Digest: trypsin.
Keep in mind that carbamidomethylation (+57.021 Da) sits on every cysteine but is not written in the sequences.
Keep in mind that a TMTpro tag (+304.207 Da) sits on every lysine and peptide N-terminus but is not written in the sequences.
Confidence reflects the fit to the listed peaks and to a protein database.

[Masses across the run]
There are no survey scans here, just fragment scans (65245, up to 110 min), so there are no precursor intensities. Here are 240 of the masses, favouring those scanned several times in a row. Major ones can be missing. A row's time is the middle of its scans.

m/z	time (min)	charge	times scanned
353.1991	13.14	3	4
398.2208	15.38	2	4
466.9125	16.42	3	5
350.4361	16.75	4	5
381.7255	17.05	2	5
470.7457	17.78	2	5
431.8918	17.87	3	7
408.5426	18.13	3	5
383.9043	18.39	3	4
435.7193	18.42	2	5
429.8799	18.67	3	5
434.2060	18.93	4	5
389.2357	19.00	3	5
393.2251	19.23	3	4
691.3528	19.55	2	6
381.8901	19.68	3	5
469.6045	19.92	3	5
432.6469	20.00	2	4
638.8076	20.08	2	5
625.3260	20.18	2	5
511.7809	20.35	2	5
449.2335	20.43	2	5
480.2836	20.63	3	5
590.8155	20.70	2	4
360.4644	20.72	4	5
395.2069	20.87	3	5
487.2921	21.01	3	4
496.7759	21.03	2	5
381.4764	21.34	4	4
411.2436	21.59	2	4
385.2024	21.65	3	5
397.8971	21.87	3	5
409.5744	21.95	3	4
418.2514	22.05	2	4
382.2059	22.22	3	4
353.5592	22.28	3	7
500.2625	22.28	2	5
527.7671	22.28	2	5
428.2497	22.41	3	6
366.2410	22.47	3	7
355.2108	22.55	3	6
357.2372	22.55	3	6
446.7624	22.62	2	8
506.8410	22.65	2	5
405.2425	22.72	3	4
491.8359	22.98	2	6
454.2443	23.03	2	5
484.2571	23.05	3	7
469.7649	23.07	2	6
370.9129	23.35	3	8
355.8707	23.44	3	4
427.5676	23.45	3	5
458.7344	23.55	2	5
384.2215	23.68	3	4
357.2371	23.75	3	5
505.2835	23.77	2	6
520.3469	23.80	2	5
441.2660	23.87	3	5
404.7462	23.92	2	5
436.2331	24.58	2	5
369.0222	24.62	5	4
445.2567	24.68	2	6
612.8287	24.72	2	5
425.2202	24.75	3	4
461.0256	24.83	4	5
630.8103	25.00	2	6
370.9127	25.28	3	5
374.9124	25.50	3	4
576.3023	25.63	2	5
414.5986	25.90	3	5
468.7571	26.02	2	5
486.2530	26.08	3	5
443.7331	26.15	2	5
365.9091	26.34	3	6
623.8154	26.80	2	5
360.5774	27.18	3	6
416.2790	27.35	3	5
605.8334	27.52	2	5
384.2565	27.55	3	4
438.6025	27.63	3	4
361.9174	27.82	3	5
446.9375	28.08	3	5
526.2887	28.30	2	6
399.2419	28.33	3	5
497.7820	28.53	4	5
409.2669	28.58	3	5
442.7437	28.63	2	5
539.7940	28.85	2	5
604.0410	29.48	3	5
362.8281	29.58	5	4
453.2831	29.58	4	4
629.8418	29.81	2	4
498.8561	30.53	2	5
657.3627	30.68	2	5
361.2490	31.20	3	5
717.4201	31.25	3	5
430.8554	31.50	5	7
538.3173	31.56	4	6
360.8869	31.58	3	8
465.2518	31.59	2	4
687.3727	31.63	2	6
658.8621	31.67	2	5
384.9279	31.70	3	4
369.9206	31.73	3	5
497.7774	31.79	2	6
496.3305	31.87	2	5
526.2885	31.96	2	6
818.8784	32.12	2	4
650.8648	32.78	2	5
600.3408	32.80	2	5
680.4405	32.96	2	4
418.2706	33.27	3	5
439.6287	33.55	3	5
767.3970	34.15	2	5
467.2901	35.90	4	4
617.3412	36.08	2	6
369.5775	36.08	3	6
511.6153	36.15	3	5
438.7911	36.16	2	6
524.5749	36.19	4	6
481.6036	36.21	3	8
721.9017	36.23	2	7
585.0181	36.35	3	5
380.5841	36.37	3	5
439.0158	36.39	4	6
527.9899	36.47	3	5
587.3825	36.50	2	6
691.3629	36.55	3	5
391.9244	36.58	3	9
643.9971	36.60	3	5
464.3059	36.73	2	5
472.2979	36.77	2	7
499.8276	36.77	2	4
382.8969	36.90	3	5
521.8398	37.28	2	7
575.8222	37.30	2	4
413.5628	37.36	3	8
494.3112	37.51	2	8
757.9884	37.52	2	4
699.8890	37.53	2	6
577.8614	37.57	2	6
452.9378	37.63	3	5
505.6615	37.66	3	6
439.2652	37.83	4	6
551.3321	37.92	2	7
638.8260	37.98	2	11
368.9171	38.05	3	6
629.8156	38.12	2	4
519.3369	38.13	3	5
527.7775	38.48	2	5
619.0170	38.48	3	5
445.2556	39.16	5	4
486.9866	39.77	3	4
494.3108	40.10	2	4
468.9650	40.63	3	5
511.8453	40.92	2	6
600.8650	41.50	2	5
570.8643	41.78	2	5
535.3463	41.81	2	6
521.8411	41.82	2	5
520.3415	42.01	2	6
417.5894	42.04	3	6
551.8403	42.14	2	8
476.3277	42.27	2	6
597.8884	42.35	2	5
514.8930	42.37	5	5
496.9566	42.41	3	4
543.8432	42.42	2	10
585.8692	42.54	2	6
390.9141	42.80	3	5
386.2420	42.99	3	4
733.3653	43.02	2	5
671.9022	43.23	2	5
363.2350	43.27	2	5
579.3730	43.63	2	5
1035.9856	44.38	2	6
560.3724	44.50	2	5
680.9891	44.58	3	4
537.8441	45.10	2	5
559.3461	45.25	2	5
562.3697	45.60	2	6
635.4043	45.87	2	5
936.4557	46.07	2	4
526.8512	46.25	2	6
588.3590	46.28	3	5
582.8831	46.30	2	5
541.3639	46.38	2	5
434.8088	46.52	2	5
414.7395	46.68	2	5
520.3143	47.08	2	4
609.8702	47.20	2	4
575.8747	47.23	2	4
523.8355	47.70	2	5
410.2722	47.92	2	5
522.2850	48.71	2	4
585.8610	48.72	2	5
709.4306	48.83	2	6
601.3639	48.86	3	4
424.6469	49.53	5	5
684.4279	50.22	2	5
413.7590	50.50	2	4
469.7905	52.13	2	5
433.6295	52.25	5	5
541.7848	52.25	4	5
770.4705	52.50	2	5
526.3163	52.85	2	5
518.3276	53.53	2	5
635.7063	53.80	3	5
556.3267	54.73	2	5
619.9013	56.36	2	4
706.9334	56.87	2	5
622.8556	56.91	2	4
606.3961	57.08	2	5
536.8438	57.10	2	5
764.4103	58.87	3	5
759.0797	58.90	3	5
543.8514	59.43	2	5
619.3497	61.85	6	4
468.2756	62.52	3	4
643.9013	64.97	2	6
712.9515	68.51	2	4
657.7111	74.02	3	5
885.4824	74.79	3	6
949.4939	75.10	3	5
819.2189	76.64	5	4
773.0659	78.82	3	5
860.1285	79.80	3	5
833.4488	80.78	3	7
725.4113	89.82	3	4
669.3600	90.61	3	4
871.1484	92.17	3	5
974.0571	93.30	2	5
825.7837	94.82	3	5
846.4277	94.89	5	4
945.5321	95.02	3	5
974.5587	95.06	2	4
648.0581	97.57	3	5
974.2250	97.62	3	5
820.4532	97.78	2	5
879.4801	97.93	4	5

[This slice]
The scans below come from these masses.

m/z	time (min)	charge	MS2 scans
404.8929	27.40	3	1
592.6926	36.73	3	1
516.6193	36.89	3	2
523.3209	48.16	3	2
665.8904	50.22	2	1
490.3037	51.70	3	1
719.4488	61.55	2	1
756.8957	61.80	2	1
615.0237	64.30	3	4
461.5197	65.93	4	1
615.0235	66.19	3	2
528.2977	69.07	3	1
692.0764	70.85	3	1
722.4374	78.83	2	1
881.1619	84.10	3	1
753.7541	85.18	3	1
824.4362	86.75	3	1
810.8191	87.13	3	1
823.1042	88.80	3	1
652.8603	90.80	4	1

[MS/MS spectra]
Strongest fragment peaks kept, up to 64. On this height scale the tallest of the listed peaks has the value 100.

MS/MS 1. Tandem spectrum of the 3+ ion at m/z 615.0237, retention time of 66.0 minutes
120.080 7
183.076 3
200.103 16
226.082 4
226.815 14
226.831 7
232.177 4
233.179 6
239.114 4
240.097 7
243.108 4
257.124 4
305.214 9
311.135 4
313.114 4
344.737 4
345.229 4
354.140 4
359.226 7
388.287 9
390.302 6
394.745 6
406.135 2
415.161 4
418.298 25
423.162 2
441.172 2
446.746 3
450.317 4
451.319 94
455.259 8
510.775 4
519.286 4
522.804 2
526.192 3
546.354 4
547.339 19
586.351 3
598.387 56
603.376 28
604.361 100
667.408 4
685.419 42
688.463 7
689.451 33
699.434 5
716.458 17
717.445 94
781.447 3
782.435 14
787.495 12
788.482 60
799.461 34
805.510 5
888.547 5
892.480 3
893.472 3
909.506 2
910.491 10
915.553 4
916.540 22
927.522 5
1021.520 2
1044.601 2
First choice: LQ[Deamidated]GIAQQNSFK 0.98
Peaks accounted for: [(451.319, "y_1"), (598.387, "y_2"), (685.419, "y_3"), (799.461, "y_4"), (927.522, "y_5"), (418.298, "b_1"), (547.339, "b_2"), (604.361, "b_3"), (717.445, "b_4"), (788.482, "b_5"), (916.540, "b_6"), (1044.601, "b_7"), (667.408, "y_3-H2O"), (781.447, "y_4-H2O"), (782.435, "y_4-NH3"), (909.506, "y_5-H2O"), (910.491, "y_5-NH3"), (455.259, "y_5-H2O++"), (519.286, "y_6-H2O++"), (586.351, "b_3-H2O"), (699.434, "b_4-H2O"), (390.302, "a_1"), (689.451, "a_4"), (888.547, "a_6"), (200.103, "int. AQ"), (243.108, "int. QN"), (257.124, "int. QQ"), (120.080, "Imm-F"), (305.214, "tag ion")]

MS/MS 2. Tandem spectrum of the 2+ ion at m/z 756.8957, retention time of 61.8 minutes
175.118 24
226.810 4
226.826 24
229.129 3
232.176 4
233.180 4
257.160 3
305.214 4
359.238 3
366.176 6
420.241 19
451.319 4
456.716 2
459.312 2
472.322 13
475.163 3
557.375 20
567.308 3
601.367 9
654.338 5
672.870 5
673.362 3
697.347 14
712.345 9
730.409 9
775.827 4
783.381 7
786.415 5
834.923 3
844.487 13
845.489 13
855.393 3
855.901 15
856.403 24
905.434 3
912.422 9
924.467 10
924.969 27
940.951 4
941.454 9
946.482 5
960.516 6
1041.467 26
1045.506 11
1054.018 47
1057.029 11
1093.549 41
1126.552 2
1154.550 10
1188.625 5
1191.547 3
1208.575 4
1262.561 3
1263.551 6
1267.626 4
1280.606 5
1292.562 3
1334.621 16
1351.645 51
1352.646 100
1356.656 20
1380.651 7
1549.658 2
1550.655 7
First choice: DFSEEEIIAR 0.99
Peaks accounted for: [(175.118, "y_1"), (359.238, "y_3"), (472.322, "y_4"), (601.367, "y_5"), (730.409, "y_6"), (946.482, "y_8"), (1093.549, "y_9"), (420.241, "b_1"), (567.308, "b_2"), (654.338, "b_3"), (783.381, "b_4"), (912.422, "b_5"), (1041.467, "b_6"), (1154.550, "b_7"), (1267.626, "b_8"), (229.129, "y_2-NH3"), (1126.552, "a_7"), (475.163, "int. SEEE"), (305.214, "tag ion")]

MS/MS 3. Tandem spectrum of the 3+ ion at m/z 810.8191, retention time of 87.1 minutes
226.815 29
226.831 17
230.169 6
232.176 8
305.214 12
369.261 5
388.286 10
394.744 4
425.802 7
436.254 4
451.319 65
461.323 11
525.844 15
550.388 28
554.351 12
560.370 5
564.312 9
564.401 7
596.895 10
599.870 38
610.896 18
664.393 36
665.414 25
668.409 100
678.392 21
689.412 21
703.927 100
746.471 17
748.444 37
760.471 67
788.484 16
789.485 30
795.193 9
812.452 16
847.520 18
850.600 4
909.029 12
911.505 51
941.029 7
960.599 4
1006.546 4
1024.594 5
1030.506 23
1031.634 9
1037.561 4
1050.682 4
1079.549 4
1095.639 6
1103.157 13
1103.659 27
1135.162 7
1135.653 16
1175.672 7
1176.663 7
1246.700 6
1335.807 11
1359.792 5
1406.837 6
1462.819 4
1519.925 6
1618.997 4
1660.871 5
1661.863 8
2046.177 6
First choice: KLAEGLDALVM[Oxidation]DVK 0.99
Peaks accounted for: [(451.319, "y_1"), (550.388, "y_2"), (665.414, "y_3"), (812.452, "y_4"), (911.505, "y_5"), (1024.594, "y_6"), (1095.639, "y_7"), (369.261, "b_1++"), (850.600, "b_2"), (425.802, "b_2++"), (461.323, "b_3++"), (1050.682, "b_4"), (525.844, "b_4++"), (554.351, "b_5++"), (610.896, "b_6++"), (1335.807, "b_7"), (668.409, "b_7++"), (1406.837, "b_8"), (703.927, "b_8++"), (1519.925, "b_9"), (760.471, "b_9++"), (1618.997, "b_10"), (941.029, "b_12++"), (847.520, "y_5-CH4SO"), (960.599, "y_6-CH4SO"), (1031.634, "y_7-CH4SO"), (789.485, "parent-CH4SO+++"), (305.214, "tag ion")]

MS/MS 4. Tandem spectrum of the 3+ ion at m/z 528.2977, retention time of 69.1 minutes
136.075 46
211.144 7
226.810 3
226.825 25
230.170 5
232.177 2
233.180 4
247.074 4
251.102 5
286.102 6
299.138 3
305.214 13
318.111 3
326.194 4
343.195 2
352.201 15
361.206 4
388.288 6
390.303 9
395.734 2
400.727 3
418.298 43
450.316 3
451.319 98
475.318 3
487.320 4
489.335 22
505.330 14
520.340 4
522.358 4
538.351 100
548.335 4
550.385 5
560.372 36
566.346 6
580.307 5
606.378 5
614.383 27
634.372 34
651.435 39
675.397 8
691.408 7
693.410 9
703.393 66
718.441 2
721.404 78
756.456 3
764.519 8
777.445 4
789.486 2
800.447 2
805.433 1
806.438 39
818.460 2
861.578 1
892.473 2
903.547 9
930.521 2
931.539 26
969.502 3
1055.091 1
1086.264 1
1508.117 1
First choice: IAAMDYYK 0.99
Peaks accounted for: [(451.319, "y_1"), (614.383, "y_2"), (777.445, "y_3"), (892.473, "y_4"), (418.298, "b_1"), (489.335, "b_2"), (560.372, "b_3"), (691.408, "b_4"), (806.438, "b_5"), (969.502, "b_6"), (390.303, "a_1"), (318.111, "int. AMD"), (136.075, "Imm-Y"), (305.214, "tag ion")]
Another precursor seems to contribute: ISESPLLSK [z=3] - b_2 505.330, y_2 538.351, b_3 634.372, y_3 651.435, b_4 721.404, y_4 764.519, b_5 818.460, b_6 931.539

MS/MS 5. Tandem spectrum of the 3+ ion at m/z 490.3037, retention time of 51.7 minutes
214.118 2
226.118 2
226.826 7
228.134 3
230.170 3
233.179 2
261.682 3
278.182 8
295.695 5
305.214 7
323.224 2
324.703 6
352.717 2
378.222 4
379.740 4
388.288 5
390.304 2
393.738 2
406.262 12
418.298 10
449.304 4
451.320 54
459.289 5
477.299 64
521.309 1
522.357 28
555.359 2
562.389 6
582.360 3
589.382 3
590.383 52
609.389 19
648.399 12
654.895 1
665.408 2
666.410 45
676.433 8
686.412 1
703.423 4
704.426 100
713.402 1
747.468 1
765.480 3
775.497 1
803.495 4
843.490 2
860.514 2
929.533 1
First choice: TALNVGSAK 0.99
Peaks accounted for: [(451.320, "y_1"), (522.357, "y_2"), (261.682, "y_2++"), (609.389, "y_3"), (666.410, "y_4"), (765.480, "y_5"), (406.262, "b_1"), (477.299, "b_2"), (590.383, "b_3"), (704.426, "b_4"), (803.495, "b_5"), (860.514, "b_6"), (648.399, "y_4-H2O"), (324.703, "y_4-H2O++"), (747.468, "y_5-H2O"), (459.289, "b_2-H2O"), (686.412, "b_4-H2O"), (843.490, "b_6-NH3"), (929.533, "b_7-H2O"), (449.304, "a_2"), (562.389, "a_3"), (676.433, "a_4"), (775.497, "a_5"), (214.118, "int. NV"), (228.134, "int. LN"), (305.214, "tag ion")]

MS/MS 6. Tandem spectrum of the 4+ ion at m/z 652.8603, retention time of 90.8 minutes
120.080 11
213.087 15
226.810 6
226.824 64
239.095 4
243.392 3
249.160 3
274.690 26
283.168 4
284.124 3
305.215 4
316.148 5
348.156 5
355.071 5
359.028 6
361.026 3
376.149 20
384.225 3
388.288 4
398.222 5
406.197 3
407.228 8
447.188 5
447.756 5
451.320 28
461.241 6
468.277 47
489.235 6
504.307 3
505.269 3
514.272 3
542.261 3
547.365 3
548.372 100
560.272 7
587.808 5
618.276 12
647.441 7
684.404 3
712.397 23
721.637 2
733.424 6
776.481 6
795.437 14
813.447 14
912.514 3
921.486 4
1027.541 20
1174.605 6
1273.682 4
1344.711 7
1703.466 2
First choice: YPFTVDFVAPDYIEVPK 0.99
Peaks accounted for: [(451.320, "y_1"), (548.372, "y_2"), (274.690, "y_2++"), (647.441, "y_3"), (776.481, "y_4"), (468.277, "b_1"), (712.397, "b_3"), (813.447, "b_4"), (912.514, "b_5"), (1027.541, "b_6"), (1174.605, "b_7"), (1273.682, "b_8"), (1344.711, "b_9"), (795.437, "b_4-H2O"), (684.404, "a_3"), (213.087, "int. PD"), (284.124, "int. APD"), (316.148, "int. TVD"), (376.149, "int. PDY"), (406.197, "int. YIE"), (447.188, "int. APDY"), (461.241, "int. VDFV"), (489.235, "int. PDYI"), (505.269, "int. YIEV"), (560.272, "int. PFTVD"), (618.276, "int. PDYIE"), (120.080, "Imm-F"), (305.215, "tag ion")]

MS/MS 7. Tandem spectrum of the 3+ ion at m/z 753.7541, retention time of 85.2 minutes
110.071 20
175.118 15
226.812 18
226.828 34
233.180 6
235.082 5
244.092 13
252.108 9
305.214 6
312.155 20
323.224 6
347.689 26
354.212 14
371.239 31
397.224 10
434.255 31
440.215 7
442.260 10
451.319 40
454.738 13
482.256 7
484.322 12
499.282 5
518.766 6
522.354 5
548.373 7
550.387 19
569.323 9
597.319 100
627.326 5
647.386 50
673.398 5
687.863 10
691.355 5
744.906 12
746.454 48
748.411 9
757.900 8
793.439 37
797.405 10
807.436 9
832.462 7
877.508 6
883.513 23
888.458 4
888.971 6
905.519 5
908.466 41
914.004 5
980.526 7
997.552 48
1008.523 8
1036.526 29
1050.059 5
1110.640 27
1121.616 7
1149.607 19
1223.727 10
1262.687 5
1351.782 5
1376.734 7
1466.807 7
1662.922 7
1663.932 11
First choice: EYPVDQLINHVYLPVR 0.99
Peaks accounted for: [(175.118, "y_1"), (371.239, "y_3"), (484.322, "y_4"), (647.386, "y_5"), (746.454, "y_6"), (883.513, "y_7"), (442.260, "y_7++"), (997.552, "y_8"), (499.282, "y_8++"), (1110.640, "y_9"), (1223.727, "y_10"), (1351.782, "y_11"), (1466.807, "y_12"), (1662.922, "y_14"), (434.255, "b_1"), (597.319, "b_2"), (793.439, "b_4"), (908.466, "b_5"), (1036.526, "b_6"), (1149.607, "b_7"), (1262.687, "b_8"), (1376.734, "b_9"), (888.458, "b_12++"), (354.212, "y_3-NH3"), (980.526, "y_8-NH3"), (569.323, "a_2"), (1008.523, "a_6"), (1121.616, "a_7"), (244.092, "int. DQ"), (252.108, "int. NH"), (312.155, "int. PVD"), (440.215, "int. PVDQ"), (110.071, "Imm-H"), (305.214, "tag ion"), (1663.932, "y_14 M+1")]

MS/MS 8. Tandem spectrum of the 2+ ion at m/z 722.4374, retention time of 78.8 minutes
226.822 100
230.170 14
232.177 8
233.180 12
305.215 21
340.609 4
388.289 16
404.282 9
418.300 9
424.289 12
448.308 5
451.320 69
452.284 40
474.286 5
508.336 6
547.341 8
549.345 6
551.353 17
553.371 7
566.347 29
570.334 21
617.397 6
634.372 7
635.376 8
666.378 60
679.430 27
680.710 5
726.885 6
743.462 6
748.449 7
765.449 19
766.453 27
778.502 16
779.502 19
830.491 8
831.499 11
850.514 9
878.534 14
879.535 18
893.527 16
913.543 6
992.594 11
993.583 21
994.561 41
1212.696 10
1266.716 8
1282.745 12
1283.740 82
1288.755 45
First choice: FVDVLDK 0.99
Peaks accounted for: [(451.320, "y_1"), (566.347, "y_2"), (679.430, "y_3"), (778.502, "y_4"), (893.527, "y_5"), (992.594, "y_6"), (452.284, "b_1"), (551.353, "b_2"), (666.378, "b_3"), (765.449, "b_4"), (878.534, "b_5"), (424.289, "a_1"), (305.215, "tag ion")]

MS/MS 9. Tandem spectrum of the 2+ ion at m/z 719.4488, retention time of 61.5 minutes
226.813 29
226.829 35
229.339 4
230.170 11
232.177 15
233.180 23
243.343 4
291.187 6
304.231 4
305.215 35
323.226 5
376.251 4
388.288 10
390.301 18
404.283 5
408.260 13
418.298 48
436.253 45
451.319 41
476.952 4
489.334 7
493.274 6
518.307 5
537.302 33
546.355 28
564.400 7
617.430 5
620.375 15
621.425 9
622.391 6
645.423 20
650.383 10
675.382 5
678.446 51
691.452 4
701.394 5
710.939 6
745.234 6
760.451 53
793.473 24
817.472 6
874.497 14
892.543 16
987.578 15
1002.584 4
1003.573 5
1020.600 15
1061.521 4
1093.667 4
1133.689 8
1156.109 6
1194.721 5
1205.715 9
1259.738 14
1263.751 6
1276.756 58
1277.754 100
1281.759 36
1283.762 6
First choice: LQVDGGLK 0.99
Peaks accounted for: [(451.319, "y_1"), (564.400, "y_2"), (621.425, "y_3"), (678.446, "y_4"), (793.473, "y_5"), (892.543, "y_6"), (1020.600, "y_7"), (418.298, "b_1"), (546.355, "b_2"), (645.423, "b_3"), (760.451, "b_4"), (817.472, "b_5"), (874.497, "b_6"), (987.578, "b_7"), (1002.584, "y_7-H2O"), (1003.573, "y_7-NH3"), (390.301, "a_1"), (617.430, "a_3"), (710.939, "parent-NH3++"), (305.215, "tag ion")]

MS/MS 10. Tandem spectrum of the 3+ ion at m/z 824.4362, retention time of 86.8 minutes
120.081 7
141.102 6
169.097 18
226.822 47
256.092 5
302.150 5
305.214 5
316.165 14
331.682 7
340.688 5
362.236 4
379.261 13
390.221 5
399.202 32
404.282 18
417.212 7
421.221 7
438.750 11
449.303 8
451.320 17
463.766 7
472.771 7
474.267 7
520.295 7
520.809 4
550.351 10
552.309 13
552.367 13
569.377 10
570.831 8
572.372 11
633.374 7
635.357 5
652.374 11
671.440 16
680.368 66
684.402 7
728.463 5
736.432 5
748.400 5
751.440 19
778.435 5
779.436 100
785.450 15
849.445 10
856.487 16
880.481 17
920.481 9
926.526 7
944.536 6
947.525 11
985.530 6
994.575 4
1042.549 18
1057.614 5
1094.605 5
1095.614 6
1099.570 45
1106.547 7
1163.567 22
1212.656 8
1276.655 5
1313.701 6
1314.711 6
First choice: GW[Trp->Kynurenin]QVPAFTLGGEATDIVVM[Oxidation]R 0.90
Peaks accounted for: [(421.221, "y_3"), (520.295, "y_4"), (633.374, "y_5"), (748.400, "y_6"), (849.445, "y_7"), (920.481, "y_8"), (1106.547, "y_10"), (1163.567, "y_11"), (1276.655, "y_12"), (362.236, "b_1"), (552.309, "b_2"), (680.368, "b_3"), (779.436, "b_4"), (947.525, "b_6"), (569.377, "y_5-CH4SO"), (684.402, "y_6-CH4SO"), (785.450, "y_7-CH4SO"), (856.487, "y_8-CH4SO"), (985.530, "y_9-CH4SO"), (1042.549, "y_10-CH4SO"), (1099.570, "y_11-CH4SO"), (1212.656, "y_12-CH4SO"), (1313.701, "y_13-CH4SO"), (652.374, "a_3"), (751.440, "a_4"), (316.165, "int. PAF"), (417.212, "int. PAFT"), (120.081, "Imm-F"), (305.214, "tag ion"), (1314.711, "y_13-CH4SO M+1")]

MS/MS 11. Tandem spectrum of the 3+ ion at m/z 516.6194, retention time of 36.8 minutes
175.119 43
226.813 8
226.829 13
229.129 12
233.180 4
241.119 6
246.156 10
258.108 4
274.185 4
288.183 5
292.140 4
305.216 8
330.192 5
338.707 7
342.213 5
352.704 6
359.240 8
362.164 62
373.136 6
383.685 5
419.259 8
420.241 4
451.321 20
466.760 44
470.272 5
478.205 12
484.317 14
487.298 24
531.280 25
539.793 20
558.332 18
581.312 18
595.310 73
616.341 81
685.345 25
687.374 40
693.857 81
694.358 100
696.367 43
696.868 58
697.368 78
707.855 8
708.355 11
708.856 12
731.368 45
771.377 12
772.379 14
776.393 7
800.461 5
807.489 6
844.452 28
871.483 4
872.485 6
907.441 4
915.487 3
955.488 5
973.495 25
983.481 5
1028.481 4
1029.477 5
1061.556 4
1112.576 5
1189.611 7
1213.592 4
First choice: NREIDEQIAR 0.99
Peaks accounted for: [(175.119, "y_1"), (246.156, "y_2"), (359.240, "y_3"), (487.298, "y_4"), (616.341, "y_5"), (731.368, "y_6"), (844.452, "y_7"), (973.495, "y_8"), (419.259, "b_1"), (288.183, "b_2++"), (352.704, "b_3++"), (466.760, "b_5++"), (1061.556, "b_6"), (531.280, "b_6++"), (1189.611, "b_7"), (595.310, "b_7++"), (687.374, "b_9++"), (229.129, "y_2-NH3"), (342.213, "y_3-NH3"), (470.272, "y_4-NH3"), (955.488, "y_8-H2O"), (1112.576, "y_9-NH3"), (558.332, "b_2-NH3"), (800.461, "b_4-NH3"), (915.487, "b_5-NH3"), (258.108, "int. EQ"), (373.136, "int. DEQ"), (305.216, "tag ion")]

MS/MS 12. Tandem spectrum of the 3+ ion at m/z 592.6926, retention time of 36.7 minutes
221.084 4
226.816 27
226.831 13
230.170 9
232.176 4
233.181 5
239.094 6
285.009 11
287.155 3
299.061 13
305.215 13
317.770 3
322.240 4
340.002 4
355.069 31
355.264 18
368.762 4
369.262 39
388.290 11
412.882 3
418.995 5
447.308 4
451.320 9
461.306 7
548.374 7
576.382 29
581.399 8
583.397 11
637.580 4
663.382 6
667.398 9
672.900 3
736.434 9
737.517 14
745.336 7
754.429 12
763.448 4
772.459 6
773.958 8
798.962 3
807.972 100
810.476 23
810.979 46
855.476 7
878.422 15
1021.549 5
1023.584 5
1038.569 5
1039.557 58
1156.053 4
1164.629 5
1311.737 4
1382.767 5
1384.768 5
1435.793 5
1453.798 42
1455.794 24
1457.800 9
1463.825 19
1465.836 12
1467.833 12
First choice: KPSTSSEK 0.95
Peaks accounted for: [(451.320, "y_1"), (667.398, "y_3"), (754.429, "y_4"), (855.476, "y_5"), (1039.557, "y_7"), (737.517, "b_1"), (369.262, "b_1++"), (461.306, "b_3++"), (663.382, "b_7++"), (1021.549, "y_7-H2O"), (305.215, "tag ion")]

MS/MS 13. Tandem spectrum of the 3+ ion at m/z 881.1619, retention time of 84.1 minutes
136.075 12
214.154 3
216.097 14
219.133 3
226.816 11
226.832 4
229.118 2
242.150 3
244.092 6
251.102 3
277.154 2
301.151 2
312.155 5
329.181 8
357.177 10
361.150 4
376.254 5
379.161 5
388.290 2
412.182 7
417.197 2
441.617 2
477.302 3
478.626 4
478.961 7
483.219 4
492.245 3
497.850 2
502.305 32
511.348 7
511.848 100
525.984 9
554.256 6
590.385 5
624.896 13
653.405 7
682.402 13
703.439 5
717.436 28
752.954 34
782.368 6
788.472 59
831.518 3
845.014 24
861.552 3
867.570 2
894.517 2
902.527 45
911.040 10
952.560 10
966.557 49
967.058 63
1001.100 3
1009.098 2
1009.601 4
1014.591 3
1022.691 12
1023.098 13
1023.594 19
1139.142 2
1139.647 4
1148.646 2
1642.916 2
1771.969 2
First choice: ATLKPEGQAALDQLYSQLS 0.99
Peaks accounted for: [(219.133, "y_2"), (376.254, "b_1"), (477.302, "b_2"), (590.385, "b_3"), (1022.691, "b_4"), (511.848, "b_4++"), (624.896, "b_6++"), (653.405, "b_7++"), (717.436, "b_8++"), (752.954, "b_9++"), (788.472, "b_10++"), (845.014, "b_11++"), (902.527, "b_12++"), (966.557, "b_13++"), (1023.098, "b_14++"), (329.181, "y_3-H2O"), (417.197, "y_4-NH3"), (1014.591, "b_14-NH3++"), (1139.142, "b_16-H2O++"), (214.154, "int. QL-CO"), (216.097, "int. SQ"), (229.118, "int. LD"), (242.150, "int. QL"), (244.092, "int. DQ"), (251.102, "int. YS"), (277.154, "int. LY"), (357.177, "int. LDQ"), (361.150, "int. YSQ-H2O"), (379.161, "int. YSQ"), (412.182, "int. PEGQ"), (483.219, "int. PEGQA"), (492.245, "int. QLYS"), (554.256, "int. PEGQAA"), (136.075, "Imm-Y"), (967.058, "b_13++ M+1"), (1023.594, "b_14++ M+1"), (1139.647, "b_16-H2O++ M+1")]

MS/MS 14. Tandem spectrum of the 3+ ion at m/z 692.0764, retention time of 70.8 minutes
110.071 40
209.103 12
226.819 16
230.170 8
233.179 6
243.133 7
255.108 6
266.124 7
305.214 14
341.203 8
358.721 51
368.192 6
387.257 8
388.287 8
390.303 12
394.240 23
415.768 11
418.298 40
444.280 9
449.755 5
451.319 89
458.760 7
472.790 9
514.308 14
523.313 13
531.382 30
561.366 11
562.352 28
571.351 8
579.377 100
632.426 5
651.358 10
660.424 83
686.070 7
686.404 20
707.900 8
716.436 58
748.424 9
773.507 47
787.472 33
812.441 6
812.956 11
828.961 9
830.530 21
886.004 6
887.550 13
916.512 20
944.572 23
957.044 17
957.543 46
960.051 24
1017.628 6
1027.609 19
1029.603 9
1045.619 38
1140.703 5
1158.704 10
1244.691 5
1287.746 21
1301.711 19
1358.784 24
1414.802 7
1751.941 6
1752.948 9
First choice: LLEIGGGTLEAHQK 0.95
Peaks accounted for: [(451.319, "y_1"), (579.377, "y_2"), (716.436, "y_3"), (358.721, "y_3++"), (787.472, "y_4"), (394.240, "y_4++"), (916.512, "y_5"), (458.760, "y_5++"), (1029.603, "y_6"), (1244.691, "y_9"), (1301.711, "y_10"), (651.358, "y_10++"), (1414.802, "y_11"), (707.900, "y_11++"), (828.961, "y_13++"), (418.298, "b_1"), (531.382, "b_2"), (660.424, "b_3"), (773.507, "b_4"), (830.530, "b_5"), (887.550, "b_6"), (944.572, "b_7"), (1045.619, "b_8"), (1158.704, "b_9"), (1287.746, "b_10"), (1358.784, "b_11"), (748.424, "b_12++"), (561.366, "y_2-H2O"), (562.352, "y_2-NH3"), (449.755, "y_5-H2O++"), (1027.609, "b_8-H2O"), (1140.703, "b_9-H2O"), (390.303, "a_1"), (632.426, "a_3"), (1017.628, "a_8"), (686.070, "parent-H2O+++"), (686.404, "parent-NH3+++"), (209.103, "int. AH"), (243.133, "int. LE"), (266.124, "int. HQ"), (110.071, "Imm-H"), (305.214, "tag ion")]

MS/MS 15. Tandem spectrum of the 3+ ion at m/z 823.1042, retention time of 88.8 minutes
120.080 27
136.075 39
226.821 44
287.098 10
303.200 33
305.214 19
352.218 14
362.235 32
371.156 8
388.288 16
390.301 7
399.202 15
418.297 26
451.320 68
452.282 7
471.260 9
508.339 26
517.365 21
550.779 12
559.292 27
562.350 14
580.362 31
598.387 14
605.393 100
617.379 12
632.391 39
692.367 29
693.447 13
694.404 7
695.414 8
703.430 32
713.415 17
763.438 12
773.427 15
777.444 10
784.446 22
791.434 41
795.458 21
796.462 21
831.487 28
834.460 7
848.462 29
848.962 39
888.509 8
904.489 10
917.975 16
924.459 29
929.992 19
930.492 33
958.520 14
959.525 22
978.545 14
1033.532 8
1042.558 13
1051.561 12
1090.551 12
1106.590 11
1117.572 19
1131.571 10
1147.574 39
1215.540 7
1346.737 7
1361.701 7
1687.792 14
First choice: GW[Oxidation]QVPAFTLGGEATDIVVMR 0.75
Peaks accounted for: [(617.379, "y_5"), (904.489, "y_8"), (1033.532, "y_9"), (1090.551, "y_10"), (1147.574, "y_11"), (1361.701, "y_13"), (362.235, "b_1"), (692.367, "b_3"), (791.434, "b_4"), (959.525, "b_6"), (1106.590, "b_7"), (773.427, "b_4-H2O"), (763.438, "a_4"), (120.080, "Imm-F"), (305.214, "tag ion")]

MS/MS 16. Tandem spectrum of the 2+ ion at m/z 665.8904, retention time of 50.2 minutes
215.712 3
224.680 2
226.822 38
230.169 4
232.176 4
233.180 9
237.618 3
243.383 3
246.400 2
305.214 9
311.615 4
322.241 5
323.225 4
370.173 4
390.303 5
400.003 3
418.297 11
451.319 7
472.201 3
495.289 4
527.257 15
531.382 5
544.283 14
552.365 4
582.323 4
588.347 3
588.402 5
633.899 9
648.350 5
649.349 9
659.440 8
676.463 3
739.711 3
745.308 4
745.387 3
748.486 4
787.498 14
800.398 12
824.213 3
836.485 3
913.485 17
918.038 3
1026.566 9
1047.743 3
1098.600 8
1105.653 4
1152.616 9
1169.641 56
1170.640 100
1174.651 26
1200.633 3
First choice: LLGAQPGSQR 0.99
Peaks accounted for: [(544.283, "y_5"), (800.398, "y_8"), (913.485, "y_9"), (418.297, "b_1"), (531.382, "b_2"), (588.402, "b_3"), (659.440, "b_4"), (787.498, "b_5"), (527.257, "y_5-NH3"), (390.303, "a_1"), (370.173, "int. QPGS"), (305.214, "tag ion")]

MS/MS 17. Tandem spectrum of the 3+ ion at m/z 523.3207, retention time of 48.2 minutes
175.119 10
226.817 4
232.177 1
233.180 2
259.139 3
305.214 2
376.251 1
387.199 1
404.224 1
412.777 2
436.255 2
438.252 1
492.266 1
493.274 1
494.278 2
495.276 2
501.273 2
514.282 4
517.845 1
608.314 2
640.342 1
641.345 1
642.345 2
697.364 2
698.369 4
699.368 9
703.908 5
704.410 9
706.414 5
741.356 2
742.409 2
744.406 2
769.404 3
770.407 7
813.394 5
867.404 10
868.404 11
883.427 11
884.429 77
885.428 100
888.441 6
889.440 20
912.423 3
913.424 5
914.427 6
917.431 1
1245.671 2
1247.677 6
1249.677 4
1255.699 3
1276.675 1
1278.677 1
First choice: SKPIVMER 0.90
Peaks accounted for: [(175.119, "y_1"), (744.406, "y_6"), (412.777, "b_2++"), (517.845, "b_4++"), (305.214, "tag ion")]
Another precursor seems to contribute: MGFGATR [z=2] - y_4 404.224, b_2 493.274, y_6 608.314, b_3 640.342, b_4 697.364

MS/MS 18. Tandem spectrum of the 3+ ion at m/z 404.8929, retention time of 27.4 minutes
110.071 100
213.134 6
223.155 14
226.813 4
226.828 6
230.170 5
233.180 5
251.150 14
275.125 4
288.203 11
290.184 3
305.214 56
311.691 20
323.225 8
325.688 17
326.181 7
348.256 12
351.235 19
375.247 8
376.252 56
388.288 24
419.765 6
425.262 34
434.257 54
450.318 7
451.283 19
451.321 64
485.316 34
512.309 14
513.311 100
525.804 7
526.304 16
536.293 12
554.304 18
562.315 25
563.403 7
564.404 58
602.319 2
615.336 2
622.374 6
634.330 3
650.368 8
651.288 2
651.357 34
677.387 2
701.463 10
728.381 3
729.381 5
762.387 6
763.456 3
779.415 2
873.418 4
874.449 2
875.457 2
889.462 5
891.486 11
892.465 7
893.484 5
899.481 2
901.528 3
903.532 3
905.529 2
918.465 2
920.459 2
First choice: EQPEHLR 0.99
Peaks accounted for: [(288.203, "y_2"), (425.262, "y_3"), (213.134, "y_3++"), (554.304, "y_4"), (651.357, "y_5"), (326.181, "y_5++"), (779.415, "y_6"), (434.257, "b_1"), (562.315, "b_2"), (536.293, "y_4-H2O"), (634.330, "y_5-NH3"), (762.387, "y_6-NH3"), (110.071, "Imm-H"), (305.214, "tag ion")]

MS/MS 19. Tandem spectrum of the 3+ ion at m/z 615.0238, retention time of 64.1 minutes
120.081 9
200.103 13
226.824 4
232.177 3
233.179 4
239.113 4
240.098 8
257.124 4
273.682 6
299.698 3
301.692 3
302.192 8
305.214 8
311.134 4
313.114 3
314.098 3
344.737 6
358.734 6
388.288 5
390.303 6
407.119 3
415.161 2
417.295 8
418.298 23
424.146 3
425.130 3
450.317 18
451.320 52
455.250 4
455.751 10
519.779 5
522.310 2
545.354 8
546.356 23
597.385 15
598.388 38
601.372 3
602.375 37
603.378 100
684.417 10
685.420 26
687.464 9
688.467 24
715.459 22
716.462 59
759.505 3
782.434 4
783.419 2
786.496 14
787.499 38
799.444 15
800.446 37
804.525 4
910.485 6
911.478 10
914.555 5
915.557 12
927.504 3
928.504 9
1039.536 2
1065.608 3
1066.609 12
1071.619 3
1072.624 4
The same precursor as scan 1, but 2 min earlier. A modification may sit on another residue here, which would move the fragments between the two sites. The peaks in common include that scan's b_1, y_1, y_2 and y_3.
First choice: LQGIAQQN[Deamidated]SFK 0.99
Peaks accounted for: [(451.320, "y_1"), (598.388, "y_2"), (299.698, "y_2++"), (685.420, "y_3"), (800.446, "y_4"), (928.504, "y_5"), (418.298, "b_1"), (546.356, "b_2"), (603.378, "b_3"), (716.462, "b_4"), (787.499, "b_5"), (915.557, "b_6"), (782.434, "y_4-H2O"), (783.419, "y_4-NH3"), (910.485, "y_5-H2O"), (911.478, "y_5-NH3"), (455.751, "y_5-H2O++"), (1039.536, "y_6-NH3"), (519.779, "y_6-H2O++"), (390.303, "a_1"), (688.467, "a_4"), (759.505, "a_5"), (200.103, "int. AQ"), (257.124, "int. QQ"), (120.081, "Imm-F"), (305.214, "tag ion")]

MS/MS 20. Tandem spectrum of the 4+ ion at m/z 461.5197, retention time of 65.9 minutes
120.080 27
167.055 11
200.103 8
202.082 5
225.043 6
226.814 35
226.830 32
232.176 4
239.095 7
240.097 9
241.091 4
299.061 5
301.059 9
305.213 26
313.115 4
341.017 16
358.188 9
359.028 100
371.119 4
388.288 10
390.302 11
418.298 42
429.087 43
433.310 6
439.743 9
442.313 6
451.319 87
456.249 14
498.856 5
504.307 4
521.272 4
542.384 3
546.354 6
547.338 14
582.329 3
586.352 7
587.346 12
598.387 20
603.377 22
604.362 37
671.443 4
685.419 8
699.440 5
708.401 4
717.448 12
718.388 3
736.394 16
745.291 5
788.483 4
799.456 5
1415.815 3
Same neutral mass as scan 19, at another charge, but 2 min later. A modification may sit on another residue here, which would move the fragments between the two sites. The peaks in common include that scan's b_1, y_1, y_2 and y_3.
First choice: LQ[Deamidated]GIAQQNSFK 0.98
Peaks accounted for: [(451.319, "y_1"), (598.387, "y_2"), (685.419, "y_3"), (799.456, "y_4"), (418.298, "b_1"), (547.338, "b_2"), (604.362, "b_3"), (717.448, "b_4"), (788.483, "b_5"), (433.310, "y_1-H2O"), (586.352, "b_3-H2O"), (699.440, "b_4-H2O"), (390.302, "a_1"), (120.080, "Imm-F"), (305.213, "tag ion")]

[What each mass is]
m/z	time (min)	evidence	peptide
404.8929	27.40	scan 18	EQPEHLR
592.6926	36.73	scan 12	KPSTSSEK
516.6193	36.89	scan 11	NREIDEQIAR
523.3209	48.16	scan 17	SKPIVMER
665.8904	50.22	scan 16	LLGAQPGSQR
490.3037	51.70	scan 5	TALNVGSAK
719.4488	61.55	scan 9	LQVDGGLK
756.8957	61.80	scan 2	DFSEEEIIAR
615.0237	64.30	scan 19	LQGIAQQN[Deamidated]SFK
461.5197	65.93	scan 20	LQ[Deamidated]GIAQQNSFK
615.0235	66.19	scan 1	LQ[Deamidated]GIAQQNSFK
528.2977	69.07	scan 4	IAAMDYYK
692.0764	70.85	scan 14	LLEIGGGTLEAHQK
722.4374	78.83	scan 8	FVDVLDK
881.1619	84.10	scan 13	ATLKPEGQAALDQLYSQLS
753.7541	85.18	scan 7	EYPVDQLINHVYLPVR
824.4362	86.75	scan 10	GW[Trp->Kynurenin]QVPAFTLGGEATDIVVM[Oxidation]R
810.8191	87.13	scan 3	KLAEGLDALVM[Oxidation]DVK
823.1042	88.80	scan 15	GW[Oxidation]QVPAFTLGGEATDIVVMR (uncertain)
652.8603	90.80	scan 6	YPFTVDFVAPDYIEVPK